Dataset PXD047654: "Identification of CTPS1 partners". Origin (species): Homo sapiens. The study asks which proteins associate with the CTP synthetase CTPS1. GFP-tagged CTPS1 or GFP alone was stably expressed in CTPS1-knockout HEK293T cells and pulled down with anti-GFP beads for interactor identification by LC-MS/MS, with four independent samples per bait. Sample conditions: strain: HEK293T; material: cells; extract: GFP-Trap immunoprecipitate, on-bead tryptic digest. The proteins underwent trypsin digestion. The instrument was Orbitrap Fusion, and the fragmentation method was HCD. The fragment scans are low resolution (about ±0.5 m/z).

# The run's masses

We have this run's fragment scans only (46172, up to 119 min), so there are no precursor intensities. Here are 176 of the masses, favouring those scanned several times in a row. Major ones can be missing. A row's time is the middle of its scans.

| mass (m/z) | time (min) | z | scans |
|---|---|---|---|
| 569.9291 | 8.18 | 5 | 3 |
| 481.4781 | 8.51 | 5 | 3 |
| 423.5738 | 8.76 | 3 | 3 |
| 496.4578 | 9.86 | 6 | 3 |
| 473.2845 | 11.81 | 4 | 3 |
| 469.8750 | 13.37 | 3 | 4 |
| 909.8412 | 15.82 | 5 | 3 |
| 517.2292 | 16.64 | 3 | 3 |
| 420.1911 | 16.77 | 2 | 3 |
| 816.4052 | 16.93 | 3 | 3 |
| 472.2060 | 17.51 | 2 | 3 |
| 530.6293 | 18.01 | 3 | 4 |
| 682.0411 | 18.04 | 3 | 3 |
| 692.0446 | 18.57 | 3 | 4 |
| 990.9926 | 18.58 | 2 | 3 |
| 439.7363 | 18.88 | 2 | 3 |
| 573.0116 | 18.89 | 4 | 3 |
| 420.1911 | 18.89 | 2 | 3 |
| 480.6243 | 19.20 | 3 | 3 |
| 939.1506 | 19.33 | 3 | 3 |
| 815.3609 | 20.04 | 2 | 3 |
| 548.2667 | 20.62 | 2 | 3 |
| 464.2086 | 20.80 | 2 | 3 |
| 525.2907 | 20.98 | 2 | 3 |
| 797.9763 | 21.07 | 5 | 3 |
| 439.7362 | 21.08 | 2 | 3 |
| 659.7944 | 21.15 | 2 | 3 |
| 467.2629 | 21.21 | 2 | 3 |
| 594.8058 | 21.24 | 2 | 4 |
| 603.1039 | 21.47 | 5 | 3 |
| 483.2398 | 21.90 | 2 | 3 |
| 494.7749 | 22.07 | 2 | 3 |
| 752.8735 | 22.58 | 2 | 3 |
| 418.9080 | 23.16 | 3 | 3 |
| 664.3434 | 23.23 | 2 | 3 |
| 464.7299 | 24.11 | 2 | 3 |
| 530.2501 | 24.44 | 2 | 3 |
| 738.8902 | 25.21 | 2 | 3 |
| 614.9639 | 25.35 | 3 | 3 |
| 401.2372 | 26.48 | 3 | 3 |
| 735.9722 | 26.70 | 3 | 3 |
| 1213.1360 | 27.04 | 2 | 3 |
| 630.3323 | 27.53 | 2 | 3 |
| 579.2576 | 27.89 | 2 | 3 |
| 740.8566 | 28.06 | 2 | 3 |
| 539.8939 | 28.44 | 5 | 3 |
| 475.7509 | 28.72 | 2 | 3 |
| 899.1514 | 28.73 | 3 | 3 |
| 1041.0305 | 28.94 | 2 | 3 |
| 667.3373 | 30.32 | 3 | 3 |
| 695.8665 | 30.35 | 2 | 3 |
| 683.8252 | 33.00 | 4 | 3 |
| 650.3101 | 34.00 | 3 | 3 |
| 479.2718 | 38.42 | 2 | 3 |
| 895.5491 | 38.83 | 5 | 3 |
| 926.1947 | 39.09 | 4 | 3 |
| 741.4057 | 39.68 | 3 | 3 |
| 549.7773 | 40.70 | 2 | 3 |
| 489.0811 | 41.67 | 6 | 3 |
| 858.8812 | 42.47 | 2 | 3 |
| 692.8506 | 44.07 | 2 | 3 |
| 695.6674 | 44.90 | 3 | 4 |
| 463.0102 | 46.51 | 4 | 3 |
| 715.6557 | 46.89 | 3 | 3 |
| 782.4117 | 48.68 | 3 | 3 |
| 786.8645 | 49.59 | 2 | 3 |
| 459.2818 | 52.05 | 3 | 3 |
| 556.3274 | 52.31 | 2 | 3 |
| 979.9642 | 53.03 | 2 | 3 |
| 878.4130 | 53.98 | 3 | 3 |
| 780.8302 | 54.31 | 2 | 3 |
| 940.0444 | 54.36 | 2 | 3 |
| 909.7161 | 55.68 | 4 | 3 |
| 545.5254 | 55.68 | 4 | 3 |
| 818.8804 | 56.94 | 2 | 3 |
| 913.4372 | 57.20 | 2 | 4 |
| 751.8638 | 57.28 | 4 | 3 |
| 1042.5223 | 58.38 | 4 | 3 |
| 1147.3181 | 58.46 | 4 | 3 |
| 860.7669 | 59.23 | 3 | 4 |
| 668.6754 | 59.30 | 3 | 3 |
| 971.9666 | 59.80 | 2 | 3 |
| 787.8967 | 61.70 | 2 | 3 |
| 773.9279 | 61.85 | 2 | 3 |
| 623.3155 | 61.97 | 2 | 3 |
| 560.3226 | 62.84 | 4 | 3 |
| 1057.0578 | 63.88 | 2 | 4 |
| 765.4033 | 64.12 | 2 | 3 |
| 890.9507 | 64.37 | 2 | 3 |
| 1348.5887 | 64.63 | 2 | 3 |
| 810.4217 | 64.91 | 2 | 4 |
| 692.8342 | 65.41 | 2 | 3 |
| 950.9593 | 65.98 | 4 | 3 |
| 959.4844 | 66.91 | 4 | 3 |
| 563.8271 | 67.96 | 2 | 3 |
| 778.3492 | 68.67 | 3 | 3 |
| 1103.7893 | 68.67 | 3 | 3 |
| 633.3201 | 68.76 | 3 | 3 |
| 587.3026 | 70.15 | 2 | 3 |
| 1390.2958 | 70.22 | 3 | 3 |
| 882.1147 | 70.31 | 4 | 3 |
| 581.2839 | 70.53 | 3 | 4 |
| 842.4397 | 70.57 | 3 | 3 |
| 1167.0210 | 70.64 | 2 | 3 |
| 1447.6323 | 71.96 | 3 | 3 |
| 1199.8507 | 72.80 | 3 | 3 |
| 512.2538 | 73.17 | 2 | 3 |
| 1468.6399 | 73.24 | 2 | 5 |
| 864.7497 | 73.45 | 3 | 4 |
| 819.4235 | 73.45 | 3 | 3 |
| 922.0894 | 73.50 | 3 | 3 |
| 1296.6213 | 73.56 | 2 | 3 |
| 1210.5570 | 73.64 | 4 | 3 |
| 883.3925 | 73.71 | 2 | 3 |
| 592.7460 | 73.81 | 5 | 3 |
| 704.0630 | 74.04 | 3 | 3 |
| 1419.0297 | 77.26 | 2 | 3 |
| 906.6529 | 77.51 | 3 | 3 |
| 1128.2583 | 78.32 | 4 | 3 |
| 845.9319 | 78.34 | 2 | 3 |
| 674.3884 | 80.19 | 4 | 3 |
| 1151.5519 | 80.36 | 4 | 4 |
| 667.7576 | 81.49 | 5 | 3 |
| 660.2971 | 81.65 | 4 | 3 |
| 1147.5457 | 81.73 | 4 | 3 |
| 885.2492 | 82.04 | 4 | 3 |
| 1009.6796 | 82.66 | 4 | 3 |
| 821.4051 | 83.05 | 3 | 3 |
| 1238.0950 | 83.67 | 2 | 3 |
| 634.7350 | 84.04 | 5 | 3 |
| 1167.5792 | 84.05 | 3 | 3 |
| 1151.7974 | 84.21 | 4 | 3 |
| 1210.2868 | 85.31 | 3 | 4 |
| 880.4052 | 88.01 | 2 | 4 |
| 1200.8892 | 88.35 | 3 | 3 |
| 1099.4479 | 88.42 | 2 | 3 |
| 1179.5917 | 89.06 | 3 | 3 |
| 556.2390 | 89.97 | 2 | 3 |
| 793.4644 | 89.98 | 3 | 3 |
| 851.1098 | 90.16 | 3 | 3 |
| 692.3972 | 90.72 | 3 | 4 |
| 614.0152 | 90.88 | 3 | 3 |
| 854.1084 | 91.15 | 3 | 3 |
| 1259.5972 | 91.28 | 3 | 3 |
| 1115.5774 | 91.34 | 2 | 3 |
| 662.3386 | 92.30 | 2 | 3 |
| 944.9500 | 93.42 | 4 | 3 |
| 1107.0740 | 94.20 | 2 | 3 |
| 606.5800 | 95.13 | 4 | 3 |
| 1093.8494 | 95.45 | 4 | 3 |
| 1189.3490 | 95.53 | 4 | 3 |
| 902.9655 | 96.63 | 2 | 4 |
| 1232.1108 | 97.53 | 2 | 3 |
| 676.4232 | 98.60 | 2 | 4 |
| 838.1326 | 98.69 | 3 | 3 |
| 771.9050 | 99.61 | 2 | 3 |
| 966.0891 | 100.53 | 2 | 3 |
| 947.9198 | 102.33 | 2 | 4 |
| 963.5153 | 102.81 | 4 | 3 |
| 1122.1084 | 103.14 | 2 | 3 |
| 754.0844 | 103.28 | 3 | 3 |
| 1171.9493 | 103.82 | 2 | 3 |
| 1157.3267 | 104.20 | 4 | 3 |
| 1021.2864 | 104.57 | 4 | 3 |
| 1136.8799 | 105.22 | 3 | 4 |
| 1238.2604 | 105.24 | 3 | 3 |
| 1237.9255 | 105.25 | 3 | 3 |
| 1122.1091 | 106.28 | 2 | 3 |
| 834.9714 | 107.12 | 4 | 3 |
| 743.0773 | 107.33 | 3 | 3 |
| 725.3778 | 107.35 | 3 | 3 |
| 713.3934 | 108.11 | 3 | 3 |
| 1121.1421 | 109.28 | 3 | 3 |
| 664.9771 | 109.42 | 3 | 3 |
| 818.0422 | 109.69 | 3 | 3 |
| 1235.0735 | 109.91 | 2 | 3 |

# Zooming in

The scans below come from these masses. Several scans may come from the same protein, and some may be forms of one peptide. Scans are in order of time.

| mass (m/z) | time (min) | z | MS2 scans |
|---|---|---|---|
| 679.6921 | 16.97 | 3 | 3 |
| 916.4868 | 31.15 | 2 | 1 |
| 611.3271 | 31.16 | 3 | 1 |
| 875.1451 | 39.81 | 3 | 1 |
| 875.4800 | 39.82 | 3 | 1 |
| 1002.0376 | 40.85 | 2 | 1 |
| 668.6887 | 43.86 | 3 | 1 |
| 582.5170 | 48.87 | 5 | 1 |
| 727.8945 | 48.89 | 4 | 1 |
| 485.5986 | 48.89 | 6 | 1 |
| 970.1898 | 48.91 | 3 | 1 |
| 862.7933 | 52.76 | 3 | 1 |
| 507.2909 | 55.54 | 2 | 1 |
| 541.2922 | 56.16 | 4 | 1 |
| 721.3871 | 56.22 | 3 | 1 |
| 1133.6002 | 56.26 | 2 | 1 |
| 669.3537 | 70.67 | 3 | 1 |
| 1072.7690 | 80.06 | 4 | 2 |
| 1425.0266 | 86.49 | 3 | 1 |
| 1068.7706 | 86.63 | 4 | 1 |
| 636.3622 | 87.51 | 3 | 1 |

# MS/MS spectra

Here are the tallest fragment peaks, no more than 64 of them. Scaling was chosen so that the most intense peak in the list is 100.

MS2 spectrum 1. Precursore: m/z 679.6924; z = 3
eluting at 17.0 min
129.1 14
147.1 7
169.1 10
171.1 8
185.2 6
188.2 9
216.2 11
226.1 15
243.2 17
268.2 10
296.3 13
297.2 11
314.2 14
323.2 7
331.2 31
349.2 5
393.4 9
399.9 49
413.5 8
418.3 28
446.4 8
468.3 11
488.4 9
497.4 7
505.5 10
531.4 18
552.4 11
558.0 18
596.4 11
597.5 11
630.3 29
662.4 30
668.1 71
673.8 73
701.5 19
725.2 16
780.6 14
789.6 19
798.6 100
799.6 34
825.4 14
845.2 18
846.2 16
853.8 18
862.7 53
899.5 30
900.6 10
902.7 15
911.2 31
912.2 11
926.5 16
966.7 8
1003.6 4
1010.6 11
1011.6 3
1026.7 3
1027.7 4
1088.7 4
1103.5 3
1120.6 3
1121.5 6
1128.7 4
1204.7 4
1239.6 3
Fragment ions: {"y8+": 798.6, "prec-H2O+++": 673.8, "y17++": 862.7, "y8++": 399.9, "y8+ iso1": 799.6, "y3+": 331.2, "y9+": 899.5, "y6+": 630.3, "y4+": 418.3, "y7+": 701.5, "y5+": 531.4, "b17-H2O++": 845.2, "b2+": 243.2, "b18++": 902.7, "b2-NH3+": 226.1, "y1-H2O+": 129.1, "b3+": 314.2, "y8-H2O+": 780.6, "b10+ or y10-NH3+": 1010.6, "y2-H2O+": 216.2, "y10-H2O++ or b10++": 505.5, "y9+ iso1": 900.6, "y1+": 147.1, "b11-NH3+": 1121.5, "y11+": 1128.7, "y10+": 1027.7, "b11-H2O+": 1120.6, "b12+": 1239.6}
Putative IDs:
1) QNAPPKGTDTQTPAVLSPSK, probability 0.99
From: 28S rRNA (cytosine(4447)-C(5))-methyltransferase (NOP2, P46087)

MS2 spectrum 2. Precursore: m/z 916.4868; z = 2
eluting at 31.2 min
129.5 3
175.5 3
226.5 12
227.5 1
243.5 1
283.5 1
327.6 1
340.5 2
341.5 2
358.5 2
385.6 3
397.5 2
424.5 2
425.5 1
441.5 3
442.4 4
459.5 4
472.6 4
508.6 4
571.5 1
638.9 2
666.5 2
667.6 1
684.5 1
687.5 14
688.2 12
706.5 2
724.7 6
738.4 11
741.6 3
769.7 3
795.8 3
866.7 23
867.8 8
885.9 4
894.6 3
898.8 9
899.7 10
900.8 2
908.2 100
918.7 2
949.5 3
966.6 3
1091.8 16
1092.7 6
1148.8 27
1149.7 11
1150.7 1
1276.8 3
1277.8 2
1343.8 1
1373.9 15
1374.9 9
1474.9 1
Fragment ions: {"y11+": 1148.8, "y8+": 866.7, "y10+": 1091.8, "y13+": 1373.9, "y13++": 687.5, "b2-NH3+": 226.5, "y14++": 738.4, "y11+ iso1": 1149.7, "y13+ iso1": 1374.9, "y8+ iso1": 867.8, "y10+ iso1": 1092.7, "b4+": 459.5, "y4+": 472.6, "b4-NH3+": 442.4, "y12+": 1276.8, "y1+": 175.5, "b9+": 966.6, "y15++": 795.8, "y7+": 769.7, "y3+": 385.6, "b4-H2O+": 441.5, "b9-NH3+": 949.5, "b7+": 741.6, "b3-NH3+": 341.5, "b6-H2O+": 666.5, "y12+ iso1": 1277.8, "b6+": 684.5, "y5+": 571.5}
Putative IDs:
1) QNDTPKGPQPPTVSPIR, probability 0.99
From: 28S rRNA (cytosine(4447)-C(5))-methyltransferase (NOP2, P46087)

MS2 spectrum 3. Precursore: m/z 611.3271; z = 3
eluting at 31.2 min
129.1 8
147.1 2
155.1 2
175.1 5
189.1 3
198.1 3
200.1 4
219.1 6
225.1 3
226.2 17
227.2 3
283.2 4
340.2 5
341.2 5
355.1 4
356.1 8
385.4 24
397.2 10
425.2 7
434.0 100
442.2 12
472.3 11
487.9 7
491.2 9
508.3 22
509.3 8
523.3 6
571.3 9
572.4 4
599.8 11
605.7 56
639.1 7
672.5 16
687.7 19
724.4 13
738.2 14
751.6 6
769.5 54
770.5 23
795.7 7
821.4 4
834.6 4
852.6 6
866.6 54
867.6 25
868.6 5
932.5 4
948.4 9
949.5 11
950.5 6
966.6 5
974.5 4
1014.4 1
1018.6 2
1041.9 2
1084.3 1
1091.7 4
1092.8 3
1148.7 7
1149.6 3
Same neutral mass as scan 2, in a different charge state and at about the same time. Recurring here: scan 2's y5+, y7+, y8+, y10+, y11+, y13++, y14++ and y15++.
Fragment ions: {"y8++": 434.0, "prec-H2O+++": 605.7, "y7+": 769.5, "y8+": 866.6, "y8+ iso1": 867.6, "y3+": 385.4, "y7+ iso1": 770.5, "y13++": 687.7, "b2-NH3+": 226.2, "y6+": 672.5, "y14++": 738.2, "b14++ or b7-NH3+": 724.4, "b4-NH3+": 442.2, "b9-NH3+": 949.5, "y4+": 472.3, "y5+": 571.3, "b9-H2O+": 948.4, "y11+": 1148.7, "y12++": 639.1, "y15++": 795.7, "y7-H2O+": 751.6, "b9-NH3+ iso1": 950.5, "b10-H2O++": 523.3, "y16++": 852.6, "y1+": 175.1, "b3-NH3+": 341.2, "b3-H2O+": 340.2, "b9+": 966.6, "y5+ iso1": 572.4, "y10+": 1091.7, "y11+ iso1": 1149.6, "y10+ iso1": 1092.8, "b2-H2O+": 225.1}
Putative IDs:
1) QNDTPKGPQPPTVSPIR, probability 0.99
From: 28S rRNA (cytosine(4447)-C(5))-methyltransferase (NOP2, P46087)

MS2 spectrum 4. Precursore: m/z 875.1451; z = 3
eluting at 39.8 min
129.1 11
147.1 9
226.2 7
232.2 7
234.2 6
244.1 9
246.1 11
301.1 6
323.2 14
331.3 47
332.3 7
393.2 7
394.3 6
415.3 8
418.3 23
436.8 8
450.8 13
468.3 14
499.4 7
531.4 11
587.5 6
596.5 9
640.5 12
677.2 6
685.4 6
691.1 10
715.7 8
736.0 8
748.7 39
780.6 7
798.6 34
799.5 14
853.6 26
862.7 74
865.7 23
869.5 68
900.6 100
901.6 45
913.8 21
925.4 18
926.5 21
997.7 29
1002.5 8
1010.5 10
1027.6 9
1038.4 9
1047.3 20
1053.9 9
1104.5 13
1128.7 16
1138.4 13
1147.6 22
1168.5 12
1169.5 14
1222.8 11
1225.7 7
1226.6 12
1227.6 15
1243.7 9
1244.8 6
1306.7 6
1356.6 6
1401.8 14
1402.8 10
Against scan 1, the neutral mass is about 586.36 Da heavier. Shared peaks include scan 1's y1+, y3+, y4+, y5+, y8+, y10+, y11+ and y17++. Shifted by that mass: scan 1's b3+ to 900.6 (b8+ here).
Fragment ions: {"b8+": 900.6, "y17++": 862.7, "prec-H2O+++": 869.5, "y3+": 331.3, "b8+ iso1": 901.6, "b14++": 748.7, "y8+": 798.6, "b19++ or b9+": 997.7, "y17-H2O++": 853.6, "y4+": 418.3, "b22++": 1147.6, "b17++": 913.8, "b20++": 1047.3, "y11+": 1128.7, "y23++": 1227.6, "y8+ iso1": 799.5, "y14+": 1401.8, "b12++": 640.5, "b11+": 1222.8, "y1-H2O+": 129.1, "y5+": 531.4, "b13++": 691.1, "y14+ iso1": 1402.8, "y12+": 1243.7, "y10+": 1027.6, "y1+": 147.1, "b7++": 415.3, "b6+": 715.7, "y8-H2O+": 780.6, "y12-H2O+": 1225.7, "y2+": 234.2, "b5+": 587.5, "y12+ iso1": 1244.8}
Putative IDs:
1) VAFLRQNAPPKGTDTQTPAVLSPSK, probability 0.99
From: 28S rRNA (cytosine(4447)-C(5))-methyltransferase (NOP2, P46087)

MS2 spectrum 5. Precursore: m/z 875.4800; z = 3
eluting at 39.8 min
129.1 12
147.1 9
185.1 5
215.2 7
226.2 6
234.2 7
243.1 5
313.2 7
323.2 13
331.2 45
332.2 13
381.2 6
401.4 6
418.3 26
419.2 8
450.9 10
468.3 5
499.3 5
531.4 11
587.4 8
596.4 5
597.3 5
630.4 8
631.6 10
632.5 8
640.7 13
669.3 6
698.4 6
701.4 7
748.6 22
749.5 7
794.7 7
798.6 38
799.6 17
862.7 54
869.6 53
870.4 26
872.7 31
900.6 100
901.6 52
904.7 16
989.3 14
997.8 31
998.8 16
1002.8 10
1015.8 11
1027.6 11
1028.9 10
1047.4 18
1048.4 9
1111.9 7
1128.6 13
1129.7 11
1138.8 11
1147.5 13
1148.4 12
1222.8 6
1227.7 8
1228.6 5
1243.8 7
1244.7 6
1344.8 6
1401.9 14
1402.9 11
Fragment ions: {"b8+": 900.6, "y17++": 862.7, "prec-H2O+++": 869.6, "b8+ iso1": 901.6, "y3+": 331.2, "y8+": 798.6, "b19++ or b9+": 997.8, "a8+": 872.7, "y4+": 418.3, "b14++": 748.6, "b20++": 1047.4, "y8+ iso1": 799.6, "b17-H2O++": 904.7, "y14+": 1401.9, "b12++": 640.7, "b22++": 1147.5, "y11+": 1128.6, "y1-H2O+": 129.1, "y11+ iso1": 1129.7, "y14+ iso1": 1402.9, "y5+": 531.4, "y10+": 1027.6, "b8++": 450.9, "y1+": 147.1, "y4+ iso1": 419.2, "b5+": 587.4, "y6+": 630.4, "y12+": 1243.8, "y2+": 234.2, "y3-H2O+": 313.2, "y12+ iso1": 1244.7, "b11+": 1222.8, "y13+": 1344.8}
Putative IDs:
1) VAFLRQNAPPKGTDTQTPAVLSPSK as its M+1 isotope, probability 0.98
From: 28S rRNA (cytosine(4447)-C(5))-methyltransferase (NOP2, P46087)

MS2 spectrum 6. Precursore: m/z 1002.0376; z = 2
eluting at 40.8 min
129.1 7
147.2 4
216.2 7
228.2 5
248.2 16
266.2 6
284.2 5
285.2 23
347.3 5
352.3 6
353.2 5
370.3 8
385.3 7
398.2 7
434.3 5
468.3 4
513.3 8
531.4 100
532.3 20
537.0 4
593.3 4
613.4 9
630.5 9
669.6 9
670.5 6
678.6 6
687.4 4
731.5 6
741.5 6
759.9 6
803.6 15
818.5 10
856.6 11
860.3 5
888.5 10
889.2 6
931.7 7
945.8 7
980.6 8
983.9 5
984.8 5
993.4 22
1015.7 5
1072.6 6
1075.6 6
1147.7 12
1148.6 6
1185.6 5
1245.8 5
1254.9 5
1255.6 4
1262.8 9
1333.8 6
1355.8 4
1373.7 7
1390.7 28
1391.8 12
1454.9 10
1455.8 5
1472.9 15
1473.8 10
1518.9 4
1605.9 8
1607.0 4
Fragment ions: {"y5+": 531.4, "y14+": 1390.7, "b3+": 285.2, "prec-H2O++": 993.4, "y5+ iso1": 532.3, "y2+": 248.2, "b15+": 1472.9, "y16++": 803.6, "y14+ iso1": 1391.8, "y11+": 1147.7, "b9+": 856.6, "y18++": 888.5, "y8+": 818.5, "b15+ iso1": 1473.8, "b15-H2O+": 1454.9, "b6+": 613.4, "y6+": 630.5, "y12+": 1262.8, "y16+": 1605.9, "a4+": 370.3, "y5-H2O+": 513.3, "y9+": 931.7, "y19++": 945.8, "b4+": 398.2, "y1-H2O+": 129.1, "y7+": 731.5, "b7+": 670.5, "b8+": 741.5, "y15++": 759.9, "y13+": 1333.8, "b11+": 1072.6, "y11+ iso1": 1148.6, "b2+": 228.2, "y3+": 347.3, "y4+": 434.3, "y17++": 860.3, "b12+": 1185.6, "y16+ iso1": 1607.0, "b14-H2O+": 1355.8, "y15+": 1518.9, "y1+": 147.2, "b12++": 593.3, "b5-NH3+": 468.3}
Putative IDs:
1) LNGISKGADSELSTVPSVTK, probability 0.99
From: 28S rRNA (cytosine(4447)-C(5))-methyltransferase (NOP2, P46087)

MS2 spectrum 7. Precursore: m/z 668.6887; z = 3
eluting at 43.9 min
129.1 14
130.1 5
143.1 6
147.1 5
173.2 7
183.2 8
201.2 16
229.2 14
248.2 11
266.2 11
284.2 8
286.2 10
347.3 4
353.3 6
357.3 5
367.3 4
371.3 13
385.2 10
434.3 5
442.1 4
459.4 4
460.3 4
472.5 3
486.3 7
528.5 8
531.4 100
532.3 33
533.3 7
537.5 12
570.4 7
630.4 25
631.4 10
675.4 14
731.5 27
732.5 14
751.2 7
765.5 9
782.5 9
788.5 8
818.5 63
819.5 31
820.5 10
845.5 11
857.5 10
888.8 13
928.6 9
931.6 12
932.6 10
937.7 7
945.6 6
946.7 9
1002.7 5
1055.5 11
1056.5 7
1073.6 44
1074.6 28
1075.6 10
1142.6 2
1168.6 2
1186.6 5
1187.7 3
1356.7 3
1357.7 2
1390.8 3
Compared with scan 6, this peptide measures about 0.98 Da heavier. Shared peaks include scan 6's y4+, y5+, y6+, y7+, y8+, y9+, y14+ and y18++.
Fragment ions: {"y5+": 531.4, "y8+": 818.5, "b11+": 1073.6, "y5+ iso1": 532.3, "y8+ iso1": 819.5, "b11+ iso1": 1074.6, "y7+": 731.5, "y6+": 630.4, "a2+": 201.2, "y1-H2O+": 129.1, "b2+": 229.2, "y7+ iso1": 732.5, "y18++": 888.8, "a4+": 371.3, "b11++": 537.5, "y9+": 931.6, "y5++": 266.2, "y2+": 248.2, "b11-H2O+": 1055.5, "b9+": 857.5, "y6+ iso1": 631.4, "b3+": 286.2, "b11-H2O++": 528.5, "b5+": 486.3, "y4+": 434.3, "y1+": 147.1, "b12+": 1186.6, "y3+": 347.3, "b12+ iso1": 1187.7, "y14+": 1390.8, "b14-H2O+": 1356.7, "b12-H2O+": 1168.6}
Putative IDs:
1) LN(+0.98)GISKGADSELSTVPSVTK, probability 0.98
From: 28S rRNA (cytosine(4447)-C(5))-methyltransferase (NOP2, P46087)

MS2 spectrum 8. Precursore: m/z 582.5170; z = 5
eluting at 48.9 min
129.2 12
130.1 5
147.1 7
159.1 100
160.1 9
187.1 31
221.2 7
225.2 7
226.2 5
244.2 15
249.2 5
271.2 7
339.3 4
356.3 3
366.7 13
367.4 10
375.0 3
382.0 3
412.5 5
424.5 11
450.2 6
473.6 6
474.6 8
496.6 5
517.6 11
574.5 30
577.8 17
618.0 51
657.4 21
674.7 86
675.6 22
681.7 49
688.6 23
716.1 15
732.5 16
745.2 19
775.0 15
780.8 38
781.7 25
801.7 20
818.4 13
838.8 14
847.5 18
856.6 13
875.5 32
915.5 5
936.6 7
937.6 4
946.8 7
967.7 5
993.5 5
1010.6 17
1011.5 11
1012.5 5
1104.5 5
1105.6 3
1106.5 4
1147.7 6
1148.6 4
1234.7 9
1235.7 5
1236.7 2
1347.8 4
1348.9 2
Fragment ions: {"a2+": 159.1, "b13++": 674.7, "y20+++": 780.8, "y23+++": 875.5, "b2+": 187.1, "y9++": 574.5, "y5-H2O+": 657.4, "y7+": 847.5, "y8+": 1010.6, "y6+": 732.5, "b14-H2O++": 716.1, "y2+": 244.2, "y14++": 838.8, "y6++": 366.7, "y22+++": 856.6, "y21+++": 818.4, "y1-H2O+": 129.2, "y7++": 424.5, "y8+ iso1": 1011.5, "b10++": 517.6, "y10+": 1234.7, "y1+": 147.1, "y9+": 1147.7, "y10+ iso1": 1235.7, "y8-NH3+": 993.5, "y9+ iso1": 1148.6}
Putative IDs:
1) SVVGNLHRLGVTNTIISHYDGRQFPK, probability 0.99
From: 28S rRNA (cytosine(4447)-C(5))-methyltransferase (NOP2, P46087)

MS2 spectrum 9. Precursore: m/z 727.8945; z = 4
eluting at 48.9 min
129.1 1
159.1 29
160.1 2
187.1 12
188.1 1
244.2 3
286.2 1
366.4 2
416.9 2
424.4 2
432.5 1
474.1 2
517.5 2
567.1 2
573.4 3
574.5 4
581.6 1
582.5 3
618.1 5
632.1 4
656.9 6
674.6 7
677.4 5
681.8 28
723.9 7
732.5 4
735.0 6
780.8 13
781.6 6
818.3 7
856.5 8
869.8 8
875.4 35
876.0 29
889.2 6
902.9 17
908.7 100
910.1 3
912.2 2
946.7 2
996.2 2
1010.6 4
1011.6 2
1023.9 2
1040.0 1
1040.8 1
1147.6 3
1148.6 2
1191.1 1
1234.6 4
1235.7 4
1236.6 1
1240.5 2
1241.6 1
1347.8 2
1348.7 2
The same neutral mass as scan 8, in a different charge state and at about the same time. Recurring here: scan 8's y8+, y9+, y9++, y10+, y20+++, y21+++, y22+++ and y23+++.
Fragment ions: {"y23+++": 875.4, "a2+": 159.1, "y20+++": 780.8, "b2+": 187.1, "y22+++": 856.5, "y21+++": 818.3, "y19+++": 735.0, "y9++": 574.5, "y8+": 1010.6, "y6+": 732.5, "y10+": 1234.6, "y10+ iso1": 1235.7, "y2+": 244.2, "y9+": 1147.6, "y18++": 1023.9, "y8+ iso1": 1011.6, "y9+ iso1": 1148.6, "b3+": 286.2}
Putative IDs:
1) SVVGNLHRLGVTNTIISHYDGRQFPK, probability 0.99
From: 28S rRNA (cytosine(4447)-C(5))-methyltransferase (NOP2, P46087)

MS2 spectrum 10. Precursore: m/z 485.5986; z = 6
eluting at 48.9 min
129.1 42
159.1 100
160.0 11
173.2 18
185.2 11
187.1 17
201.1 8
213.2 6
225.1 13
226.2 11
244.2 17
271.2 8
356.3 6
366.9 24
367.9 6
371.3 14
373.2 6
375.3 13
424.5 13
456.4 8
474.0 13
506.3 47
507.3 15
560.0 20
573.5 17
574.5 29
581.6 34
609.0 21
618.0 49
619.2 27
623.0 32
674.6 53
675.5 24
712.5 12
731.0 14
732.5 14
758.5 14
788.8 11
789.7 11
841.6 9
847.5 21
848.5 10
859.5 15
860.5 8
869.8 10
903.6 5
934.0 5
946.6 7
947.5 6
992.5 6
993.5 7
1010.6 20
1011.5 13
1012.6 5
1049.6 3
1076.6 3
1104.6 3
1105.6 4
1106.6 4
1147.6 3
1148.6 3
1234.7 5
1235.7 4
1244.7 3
Same neutral mass as scan 8, at another charge and at about the same time. Shared peaks include scan 8's y6+, y6++, y7+, y7++, y8+, y9+, y9++ and y10+.
Fragment ions: {"a2+": 159.1, "b13++": 674.6, "y1-H2O+": 129.1, "y9++": 574.5, "y6++": 366.9, "y7+": 847.5, "y8+": 1010.6, "b2+": 187.1, "y2+": 244.2, "y12++": 731.0, "y6+": 732.5, "y8+ iso1": 1011.5, "y7++": 424.5, "y7+ iso1": 848.5, "y8-NH3+": 993.5, "y8-H2O+": 992.5, "y10+": 1234.7, "y10+ iso1": 1235.7, "y9+": 1147.6}
Putative IDs:
1) SVVGNLHRLGVTNTIISHYDGRQFPK, probability 0.90
From: 28S rRNA (cytosine(4447)-C(5))-methyltransferase (NOP2, P46087)

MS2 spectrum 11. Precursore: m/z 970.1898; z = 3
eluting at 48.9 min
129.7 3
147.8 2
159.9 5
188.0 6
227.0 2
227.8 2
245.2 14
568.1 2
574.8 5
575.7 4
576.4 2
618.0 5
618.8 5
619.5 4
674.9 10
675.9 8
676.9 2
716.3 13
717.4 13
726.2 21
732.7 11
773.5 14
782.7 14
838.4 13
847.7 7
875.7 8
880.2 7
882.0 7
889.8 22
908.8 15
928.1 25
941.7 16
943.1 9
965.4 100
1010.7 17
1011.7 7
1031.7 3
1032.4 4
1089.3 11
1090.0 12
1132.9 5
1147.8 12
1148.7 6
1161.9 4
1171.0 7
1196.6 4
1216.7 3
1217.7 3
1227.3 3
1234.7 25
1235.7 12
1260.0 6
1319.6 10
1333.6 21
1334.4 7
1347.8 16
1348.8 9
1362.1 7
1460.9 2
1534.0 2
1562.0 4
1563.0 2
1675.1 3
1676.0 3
The same neutral mass as scan 10, at another charge and at about the same time. Recurring here: that scan's y6+, y7+, y8+, y9+ and y10+.
Fragment ions: {"y10+": 1234.7, "b24++": 1333.6, "y8+": 1010.7, "y11+ or b13+": 1347.8, "b14-H2O++": 716.3, "b16++ or y14++": 838.4, "y10+ iso1": 1235.7, "y9+": 1147.8, "b20++": 1089.3, "y6+": 732.7, "y7+": 847.7, "y15-H2O++": 880.2, "y24++": 1362.1, "y8+ iso1": 1011.7, "b23++": 1260.0, "y9+ iso1": 1148.7, "b11+": 1132.9, "b19++": 1031.7, "b16+": 1675.1, "y12+": 1460.9}
Putative IDs:
1) SVVGNLHRLGVTNTIISHYDGRQFPK, probability 0.99
From: 28S rRNA (cytosine(4447)-C(5))-methyltransferase (NOP2, P46087)

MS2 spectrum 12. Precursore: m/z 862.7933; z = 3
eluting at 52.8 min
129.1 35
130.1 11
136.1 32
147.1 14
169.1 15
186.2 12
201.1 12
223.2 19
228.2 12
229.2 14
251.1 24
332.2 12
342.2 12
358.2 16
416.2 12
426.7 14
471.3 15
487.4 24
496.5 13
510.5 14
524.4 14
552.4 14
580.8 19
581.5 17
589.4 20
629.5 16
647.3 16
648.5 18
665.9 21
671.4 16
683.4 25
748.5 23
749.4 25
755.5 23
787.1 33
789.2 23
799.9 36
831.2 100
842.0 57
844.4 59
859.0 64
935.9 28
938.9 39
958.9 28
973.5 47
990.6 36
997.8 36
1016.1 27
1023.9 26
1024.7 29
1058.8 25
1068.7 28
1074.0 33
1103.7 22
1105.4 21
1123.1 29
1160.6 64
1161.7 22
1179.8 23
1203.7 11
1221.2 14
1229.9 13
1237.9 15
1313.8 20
Fragment ions: {"y12+": 1160.6, "y10-NH3+": 973.5, "y10+": 990.6, "y1-H2O+": 129.1, "y24+++": 787.1, "y23++": 1123.1, "y20++": 958.9, "y23+++": 749.4, "y22++": 1058.8, "y24++": 1179.8, "y11+": 1103.7, "y12+ iso1": 1161.7, "y14++": 665.9, "y6+": 589.4, "b13+": 1313.8, "b13-H2O++": 648.5, "b6+": 671.4, "b4+": 471.3, "y1+": 147.1, "y11++": 552.4, "b5-H2O+": 524.4, "b2+": 229.2, "y4+": 332.2, "a2+ or y2-NH3+": 201.1, "b3+": 342.2}
Putative IDs:
1) IDLEAEKVSTVAGIGIQGTDKEGGAK, probability 0.99
From: NHL repeat-containing protein 2 (NHLRC2, Q8NBF2)

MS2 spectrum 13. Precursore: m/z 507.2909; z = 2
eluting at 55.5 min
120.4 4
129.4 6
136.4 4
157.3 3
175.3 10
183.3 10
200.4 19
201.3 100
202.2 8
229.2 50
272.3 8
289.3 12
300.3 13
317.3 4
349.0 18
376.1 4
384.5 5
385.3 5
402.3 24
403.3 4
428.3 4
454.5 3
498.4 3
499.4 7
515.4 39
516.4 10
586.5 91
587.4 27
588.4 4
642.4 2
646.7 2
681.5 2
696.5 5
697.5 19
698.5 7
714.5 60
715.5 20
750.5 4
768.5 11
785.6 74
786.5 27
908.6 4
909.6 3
Fragment ions: {"a2+": 201.3, "y5+": 586.5, "y7+": 785.6, "y6+": 714.5, "b2+": 229.2, "y4+": 515.4, "y7+ iso1": 786.5, "y5+ iso1": 587.4, "y3+": 402.3, "y6+ iso1": 715.5, "y6-NH3+": 697.5, "b3+": 300.3, "y2+": 289.3, "y7-NH3+": 768.5, "y1+": 175.3, "y4+ iso1": 516.4, "b5+": 499.4, "y6-NH3+ iso1": 698.5, "y3-NH3+": 385.3, "y6-H2O+": 696.5, "b4+": 428.3, "y3+ iso1": 403.3, "y1-H2O+": 157.3}
Putative IDs:
1) DLAQALINR, probability 0.99
From: 28S rRNA (cytosine(4447)-C(5))-methyltransferase (NOP2, P46087)

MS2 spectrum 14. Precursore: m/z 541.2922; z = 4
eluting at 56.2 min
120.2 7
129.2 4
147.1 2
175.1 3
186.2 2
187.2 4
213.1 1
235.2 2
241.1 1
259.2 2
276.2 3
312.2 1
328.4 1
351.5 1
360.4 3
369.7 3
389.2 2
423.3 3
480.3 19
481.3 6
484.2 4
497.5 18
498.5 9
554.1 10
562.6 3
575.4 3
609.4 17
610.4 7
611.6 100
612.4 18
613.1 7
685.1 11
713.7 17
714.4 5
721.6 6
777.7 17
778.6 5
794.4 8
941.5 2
Fragment ions: {"b11++": 611.6, "y4+": 480.3, "b9++": 497.5, "b13++": 713.7, "b14++": 777.7, "y5+": 609.4, "b12++": 685.1, "b10++": 554.1, "y7+": 794.4, "imm(F)": 120.2, "y5+ iso1": 610.4, "y4+ iso1": 481.3, "b6-NH3+": 721.6, "a1+": 129.2, "y2+": 276.2, "y1+": 175.1, "y3+": 423.3, "y8+": 941.5}
Putative IDs:
1) RNVRLVPTGLDFGQEGFTR, probability 0.99
From: 28S rRNA (cytosine(4447)-C(5))-methyltransferase (NOP2, P46087)

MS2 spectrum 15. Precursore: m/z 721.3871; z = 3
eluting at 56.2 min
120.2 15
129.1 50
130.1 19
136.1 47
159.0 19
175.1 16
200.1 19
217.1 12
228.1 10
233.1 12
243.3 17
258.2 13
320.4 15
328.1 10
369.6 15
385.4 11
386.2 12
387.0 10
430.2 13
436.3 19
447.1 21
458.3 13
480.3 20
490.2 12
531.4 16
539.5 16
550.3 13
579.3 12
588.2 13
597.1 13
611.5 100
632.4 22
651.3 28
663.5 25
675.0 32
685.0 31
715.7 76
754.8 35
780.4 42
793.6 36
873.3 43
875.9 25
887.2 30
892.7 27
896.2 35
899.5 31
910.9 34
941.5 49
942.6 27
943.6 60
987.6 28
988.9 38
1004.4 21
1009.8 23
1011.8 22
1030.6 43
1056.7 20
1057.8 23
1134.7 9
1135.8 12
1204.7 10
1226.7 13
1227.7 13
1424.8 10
The same neutral mass as scan 14, in a different charge state and at about the same time. Shared peaks include scan 14's b11++, b12++, y1+, y4+ and y8+.
Fragment ions: {"b11++": 611.5, "prec-H2O+++": 715.7, "a1+": 129.1, "y8+": 941.5, "b2++": 136.1, "b12++": 685.0, "y8+ iso1": 942.6, "b18+++ or y18-H2O+++": 663.5, "y4+": 480.3, "a2+": 243.3, "y1+": 175.1, "imm(F)": 120.2, "b5++": 320.4, "y2-H2O+": 258.2, "y11+": 1226.7, "y13+": 1424.8}
Putative IDs:
1) RNVRLVPTGLDFGQEGFTR, probability 0.99
From: 28S rRNA (cytosine(4447)-C(5))-methyltransferase (NOP2, P46087)

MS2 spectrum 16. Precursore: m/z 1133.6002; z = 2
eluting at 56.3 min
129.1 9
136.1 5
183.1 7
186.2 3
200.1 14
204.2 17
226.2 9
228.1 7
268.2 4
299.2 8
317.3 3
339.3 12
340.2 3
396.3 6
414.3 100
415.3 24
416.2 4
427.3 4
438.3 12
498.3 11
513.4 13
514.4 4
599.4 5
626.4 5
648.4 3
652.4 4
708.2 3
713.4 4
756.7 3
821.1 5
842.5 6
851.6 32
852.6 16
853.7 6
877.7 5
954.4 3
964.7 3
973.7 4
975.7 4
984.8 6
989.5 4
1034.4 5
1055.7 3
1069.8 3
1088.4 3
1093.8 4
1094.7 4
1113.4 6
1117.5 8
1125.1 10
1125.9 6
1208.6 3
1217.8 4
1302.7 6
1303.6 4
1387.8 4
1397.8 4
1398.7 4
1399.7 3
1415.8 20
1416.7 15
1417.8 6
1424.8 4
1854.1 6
Fragment ions: {"y4+": 414.3, "y8+": 851.6, "y4+ iso1": 415.3, "b13+": 1415.8, "y2+": 204.2, "y8+ iso1": 852.6, "b13+ iso1": 1416.7, "b2+": 200.1, "y5+": 513.4, "b5+": 498.3, "y1-H2O+": 129.1, "b3+": 299.2, "b2-NH3+": 183.1, "b12+": 1302.7, "b8+": 842.5, "y4-H2O+": 396.3, "b6+": 599.4, "y6+": 626.4, "b13-NH3+": 1398.7, "y13+": 1424.8, "y10+": 1093.8, "b13-H2O+": 1397.8, "b12+ iso1": 1303.6, "b7+": 713.4, "y5+ iso1": 514.4, "b4+": 427.3, "y3+": 317.3, "y9+": 964.7, "y11+": 1208.6, "b13-NH3+ iso1": 1399.7, "y2-H2O+": 186.2}
Putative IDs:
1) AQVKATNESEDEIPQLVPIGK, probability 0.99
From: Ribosomal L1 domain-containing protein 1 (RSL1D1, O76021)

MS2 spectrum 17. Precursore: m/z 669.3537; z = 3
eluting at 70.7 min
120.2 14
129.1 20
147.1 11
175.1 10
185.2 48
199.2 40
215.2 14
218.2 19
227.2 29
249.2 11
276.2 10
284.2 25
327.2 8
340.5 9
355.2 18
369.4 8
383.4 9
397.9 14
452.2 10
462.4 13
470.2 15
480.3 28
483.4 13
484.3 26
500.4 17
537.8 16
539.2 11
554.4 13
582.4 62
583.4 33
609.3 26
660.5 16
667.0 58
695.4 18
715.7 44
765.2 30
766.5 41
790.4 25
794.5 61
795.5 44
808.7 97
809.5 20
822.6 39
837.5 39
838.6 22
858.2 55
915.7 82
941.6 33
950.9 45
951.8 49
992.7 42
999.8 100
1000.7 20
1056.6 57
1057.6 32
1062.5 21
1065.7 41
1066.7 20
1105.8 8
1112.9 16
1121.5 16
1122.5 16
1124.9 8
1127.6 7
Against scan 15, this peptide measures about 156.10 Da lighter. Recurring here: that scan's y1+, y4+ and y8+.
Fragment ions: {"b5+": 582.4, "y7+": 794.5, "y9+": 1056.6, "b10+": 1065.7, "b8+": 837.5, "y8+": 941.6, "y9+ iso1": 1057.6, "y4+": 480.3, "y5+": 609.3, "b8+ iso1": 838.6, "b10+ iso1": 1066.7, "y7++": 397.9, "imm(F)": 120.2, "b4+": 483.4, "y2+": 276.2, "y1+": 175.1, "b6++": 340.5, "y6++": 369.4}
Putative IDs:
1) NVRLVPTGLDFGQEGFTR, probability 0.99
From: 28S rRNA (cytosine(4447)-C(5))-methyltransferase (NOP2, P46087)

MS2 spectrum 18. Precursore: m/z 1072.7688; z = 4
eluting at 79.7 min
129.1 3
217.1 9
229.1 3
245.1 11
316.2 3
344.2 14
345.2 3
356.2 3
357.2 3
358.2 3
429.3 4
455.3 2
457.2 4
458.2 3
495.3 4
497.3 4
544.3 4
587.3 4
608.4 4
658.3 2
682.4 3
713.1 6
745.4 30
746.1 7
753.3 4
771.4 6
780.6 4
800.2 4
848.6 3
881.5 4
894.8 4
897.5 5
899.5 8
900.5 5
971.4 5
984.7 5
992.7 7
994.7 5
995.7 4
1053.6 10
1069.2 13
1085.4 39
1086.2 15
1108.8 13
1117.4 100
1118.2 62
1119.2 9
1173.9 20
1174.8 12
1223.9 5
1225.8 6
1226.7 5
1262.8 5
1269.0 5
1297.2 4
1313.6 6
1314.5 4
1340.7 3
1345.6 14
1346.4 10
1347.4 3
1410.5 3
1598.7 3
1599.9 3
Fragment ions: {"y20++": 1117.4, "y20+++": 745.4, "y21++": 1173.9, "y24++": 1345.6, "b9+": 899.5, "y8+": 992.7, "b12+": 1225.8, "b8+": 771.4, "b12+ iso1": 1226.7, "y11+": 1262.8, "b9+ iso1": 900.5, "b10-H2O+": 994.7, "y6+": 780.6, "b9-H2O+": 881.5, "b4+": 429.3, "b5+": 544.3, "b2+": 229.1, "b15+": 1598.7, "b13+": 1340.7, "b3+": 358.2, "y1-H2O+": 129.1, "b15+ iso1": 1599.9, "b7+": 658.3}
Putative IDs:
1) VEEADGGLQINVDEEPFVLPPAGEM(+15.99)EQDAQAPDLQRVHK as its M+1 isotope, probability 0.45
2) VEEADGGLQINVDEEPFVLPPAGEM(+15.99)EQ(+0.98)DAQAPDLQRVHK, probability 0.30
3) VEEADGGLQINVDEEPFVLPPAGEM(+15.99)EQDAQ(+0.98)APDLQRVHK, probability 0.10
Deamidation and a 13C precursor both add about 1 Da.
From: 28S rRNA (cytosine(4447)-C(5))-methyltransferase (NOP2, P46087)

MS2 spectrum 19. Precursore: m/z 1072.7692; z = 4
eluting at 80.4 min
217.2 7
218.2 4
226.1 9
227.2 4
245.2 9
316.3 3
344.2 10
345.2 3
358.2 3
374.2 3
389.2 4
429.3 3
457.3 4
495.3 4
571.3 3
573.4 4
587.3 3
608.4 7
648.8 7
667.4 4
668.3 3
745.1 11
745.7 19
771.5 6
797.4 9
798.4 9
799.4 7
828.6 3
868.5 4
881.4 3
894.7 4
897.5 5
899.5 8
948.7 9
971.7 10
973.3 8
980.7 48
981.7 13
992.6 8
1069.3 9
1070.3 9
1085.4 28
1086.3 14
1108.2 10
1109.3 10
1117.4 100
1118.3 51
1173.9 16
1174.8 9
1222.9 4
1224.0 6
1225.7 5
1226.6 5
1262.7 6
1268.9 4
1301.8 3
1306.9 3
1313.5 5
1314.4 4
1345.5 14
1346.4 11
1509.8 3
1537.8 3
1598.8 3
Fragment ions: {"y20++": 1117.4, "y21++": 1173.9, "y24++": 1345.5, "y20+++": 745.1, "y20-H2O++": 1108.2, "b18++": 971.7, "b9+": 899.5, "y8+": 992.6, "y11+": 1262.7, "b8+": 771.5, "b12+": 1225.7, "b12+ iso1": 1226.6, "y5+": 667.4, "b9-H2O+": 881.4, "b15+": 1598.8, "b4+": 429.3, "b3+": 358.2}
Putative IDs:
1) VEEADGGLQINVDEEPFVLPPAGEM(+15.99)EQDAQAPDLQRVHK as its M+1 isotope, probability 0.85
From: 28S rRNA (cytosine(4447)-C(5))-methyltransferase (NOP2, P46087)

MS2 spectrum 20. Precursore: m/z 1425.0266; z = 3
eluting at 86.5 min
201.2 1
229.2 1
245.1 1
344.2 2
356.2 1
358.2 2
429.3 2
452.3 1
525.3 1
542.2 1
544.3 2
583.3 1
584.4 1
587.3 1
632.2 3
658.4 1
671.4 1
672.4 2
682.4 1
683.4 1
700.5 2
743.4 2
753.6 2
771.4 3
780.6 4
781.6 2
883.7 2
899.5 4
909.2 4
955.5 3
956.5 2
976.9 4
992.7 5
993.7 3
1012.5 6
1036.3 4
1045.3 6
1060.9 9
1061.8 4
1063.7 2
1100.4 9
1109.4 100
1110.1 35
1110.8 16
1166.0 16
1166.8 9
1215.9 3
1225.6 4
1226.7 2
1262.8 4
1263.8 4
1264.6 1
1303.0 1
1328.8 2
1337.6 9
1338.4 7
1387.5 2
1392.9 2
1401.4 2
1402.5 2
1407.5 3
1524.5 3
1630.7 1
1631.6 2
Fragment ions: {"y20++": 1109.4, "y21++": 1166.0, "y19++": 1060.9, "y20-H2O++": 1100.4, "y24++": 1337.6, "b10+": 1012.5, "y8+": 992.7, "y11+": 1262.8, "y6+": 780.6, "b9+": 899.5, "b12+": 1225.6, "y11+ iso1": 1263.8, "y8+ iso1": 993.7, "b8+": 771.4, "y11++": 632.2, "y9+": 1063.7, "y6+ iso1": 781.6, "y13++": 753.6, "a8+": 743.4, "b12+ iso1": 1226.7, "b5+": 544.3, "b3+": 358.2, "b4+": 429.3, "b2+": 229.2, "b7+": 658.4}
Putative IDs:
1) VEEADGGLQINVDEEPFVLPPAGEMEQDAQAPDLQRVHK as its M+2 isotope, probability 0.60
2) VEEADGGLQINVDEEPFVLPPAGEMEQ(+0.98)DAQAPDLQRVHK as its M+1 isotope, probability 0.15
3) VEEADGGLQINVDEEPFVLPPAGEMEQDAQ(+0.98)APDLQRVHK as its M+1 isotope, probability 0.15
Deamidation and a 13C precursor both add about 1 Da.
From: 28S rRNA (cytosine(4447)-C(5))-methyltransferase (NOP2, P46087)

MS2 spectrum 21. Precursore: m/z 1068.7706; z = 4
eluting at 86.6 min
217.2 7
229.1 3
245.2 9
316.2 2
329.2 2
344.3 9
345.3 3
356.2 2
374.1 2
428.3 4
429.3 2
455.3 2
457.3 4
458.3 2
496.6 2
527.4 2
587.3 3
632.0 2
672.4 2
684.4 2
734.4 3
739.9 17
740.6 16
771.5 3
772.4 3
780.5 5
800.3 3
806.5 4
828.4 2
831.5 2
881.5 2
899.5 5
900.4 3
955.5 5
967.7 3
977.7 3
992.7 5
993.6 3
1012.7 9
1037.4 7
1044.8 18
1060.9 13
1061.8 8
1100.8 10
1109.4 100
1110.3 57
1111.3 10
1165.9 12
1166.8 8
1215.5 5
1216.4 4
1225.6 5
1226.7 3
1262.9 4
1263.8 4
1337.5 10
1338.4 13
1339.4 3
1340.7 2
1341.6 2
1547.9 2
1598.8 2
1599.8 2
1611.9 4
Fragment ions: {"y20++": 1109.4, "y20+++": 739.9, "y19++": 1060.9, "y21++": 1165.9, "y20-NH3++": 1100.8, "y24++": 1337.5, "b10+": 1012.7, "b9+": 899.5, "y8+": 992.7, "b12+": 1225.6, "y6+": 780.5, "y11+": 1262.9, "y11+ iso1": 1263.8, "b8+": 771.5, "y8+ iso1": 993.6, "b12+ iso1": 1226.7, "b9+ iso1": 900.4, "b2+": 229.1, "b4+": 429.3, "b15+ iso1": 1599.8, "b9-H2O+": 881.5, "b15+": 1598.8, "b13+": 1340.7, "b13+ iso1": 1341.6}
Putative IDs:
1) VEEADGGLQINVDEEPFVLPPAGEMEQDAQAPDLQRVHK as its M+1 isotope, probability 0.80
2) VEEADGGLQINVDEEPFVLPPAGEMEQ(+0.98)DAQAPDLQRVHK, probability 0.05
Deamidation and a 13C precursor both add about 1 Da.
From: 28S rRNA (cytosine(4447)-C(5))-methyltransferase (NOP2, P46087)

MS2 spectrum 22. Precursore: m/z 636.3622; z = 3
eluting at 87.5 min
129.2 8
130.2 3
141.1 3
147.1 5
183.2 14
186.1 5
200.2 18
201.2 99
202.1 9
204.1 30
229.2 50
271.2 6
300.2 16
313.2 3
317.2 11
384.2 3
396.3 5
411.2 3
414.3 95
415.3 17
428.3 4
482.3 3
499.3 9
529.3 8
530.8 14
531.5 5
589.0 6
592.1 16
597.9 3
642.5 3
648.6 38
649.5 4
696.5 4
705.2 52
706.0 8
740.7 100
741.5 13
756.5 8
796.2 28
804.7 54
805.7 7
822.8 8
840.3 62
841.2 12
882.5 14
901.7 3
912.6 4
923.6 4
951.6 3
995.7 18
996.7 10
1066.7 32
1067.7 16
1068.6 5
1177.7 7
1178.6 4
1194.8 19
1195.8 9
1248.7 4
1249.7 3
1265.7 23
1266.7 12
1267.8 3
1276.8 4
Fragment ions: {"y14++": 740.7, "a2+": 201.2, "y4+": 414.3, "y16++": 840.3, "y15++": 804.7, "y13++": 705.2, "b2+": 229.2, "y12++": 648.6, "y2+": 204.1, "b15++": 796.2, "b12+": 1265.7, "b9+": 995.7, "y4+ iso1": 415.3, "b3+ or y3-NH3+": 300.2, "y11++": 592.1, "b12+ iso1": 1266.7, "y3+": 317.2, "b9+ iso1": 996.7, "b5+": 499.3, "y5+": 529.3, "y1-H2O+": 129.2, "y7+": 756.5, "y4-H2O+": 396.3, "y1+": 147.1, "y2-H2O+": 186.1, "b12-NH3+": 1248.7, "y9+": 912.6, "b5-NH3+": 482.3, "y6+": 642.5, "b4-NH3+": 411.2, "b12-NH3+ iso1": 1249.7}
Putative IDs:
1) DLAQALINRGVNLDPLGK, probability 0.99
From: 28S rRNA (cytosine(4447)-C(5))-methyltransferase (NOP2, P46087)

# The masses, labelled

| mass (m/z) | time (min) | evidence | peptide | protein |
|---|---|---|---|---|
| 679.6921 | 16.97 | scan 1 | QNAPPKGTDTQTPAVLSPSK | NOP2 |
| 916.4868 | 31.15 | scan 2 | QNDTPKGPQPPTVSPIR | NOP2 |
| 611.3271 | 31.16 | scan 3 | QNDTPKGPQPPTVSPIR | NOP2 |
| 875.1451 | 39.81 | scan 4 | VAFLRQNAPPKGTDTQTPAVLSPSK | NOP2 |
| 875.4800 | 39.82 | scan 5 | VAFLRQNAPPKGTDTQTPAVLSPSK as its M+1 isotope | NOP2 |
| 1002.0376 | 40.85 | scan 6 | LNGISKGADSELSTVPSVTK | NOP2 |
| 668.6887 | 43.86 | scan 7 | LN(+0.98)GISKGADSELSTVPSVTK | NOP2 |
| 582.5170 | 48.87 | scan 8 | SVVGNLHRLGVTNTIISHYDGRQFPK | NOP2 |
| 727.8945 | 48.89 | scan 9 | SVVGNLHRLGVTNTIISHYDGRQFPK | NOP2 |
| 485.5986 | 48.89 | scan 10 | SVVGNLHRLGVTNTIISHYDGRQFPK | NOP2 |
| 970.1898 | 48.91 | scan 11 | SVVGNLHRLGVTNTIISHYDGRQFPK | NOP2 |
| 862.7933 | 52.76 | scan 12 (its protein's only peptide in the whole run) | IDLEAEKVSTVAGIGIQGTDKEGGAK | NHLRC2 (rests on one peptide) |
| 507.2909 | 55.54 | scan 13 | DLAQALINR | NOP2 |
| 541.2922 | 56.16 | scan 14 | RNVRLVPTGLDFGQEGFTR | NOP2 |
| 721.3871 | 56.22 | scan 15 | RNVRLVPTGLDFGQEGFTR | NOP2 |
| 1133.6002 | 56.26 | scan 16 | AQVKATNESEDEIPQLVPIGK | RSL1D1 |
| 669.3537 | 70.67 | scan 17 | NVRLVPTGLDFGQEGFTR | NOP2 |
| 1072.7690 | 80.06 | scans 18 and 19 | VEEADGGLQINVDEEPFVLPPAGEM(+15.99)EQDAQAPDLQRVHK as its M+1 isotope | NOP2 |
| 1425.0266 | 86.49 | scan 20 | VEEADGGLQINVDEEPFVLPPAGEMEQDAQAPDLQRVHK as its M+2 isotope (uncertain) | NOP2 |
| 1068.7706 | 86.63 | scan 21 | VEEADGGLQINVDEEPFVLPPAGEMEQDAQAPDLQRVHK as its M+1 isotope (uncertain) | NOP2 |
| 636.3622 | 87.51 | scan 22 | DLAQALINRGVNLDPLGK | NOP2 |

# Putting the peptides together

- Scans 1, 2, 3, 4, 5, 6, 7, 8, 9, 10, 11, 13, 14, 15, 17, 18, 19, 20, 21 and 22: 10 peptides of 28S rRNA (cytosine(4447)-C(5))-methyltransferase (NOP2, P46087). These scans cover residues 203-241, 323-340, 424-449, 535-553, 650-669, 711-735 and 773-789 of its 812 residues.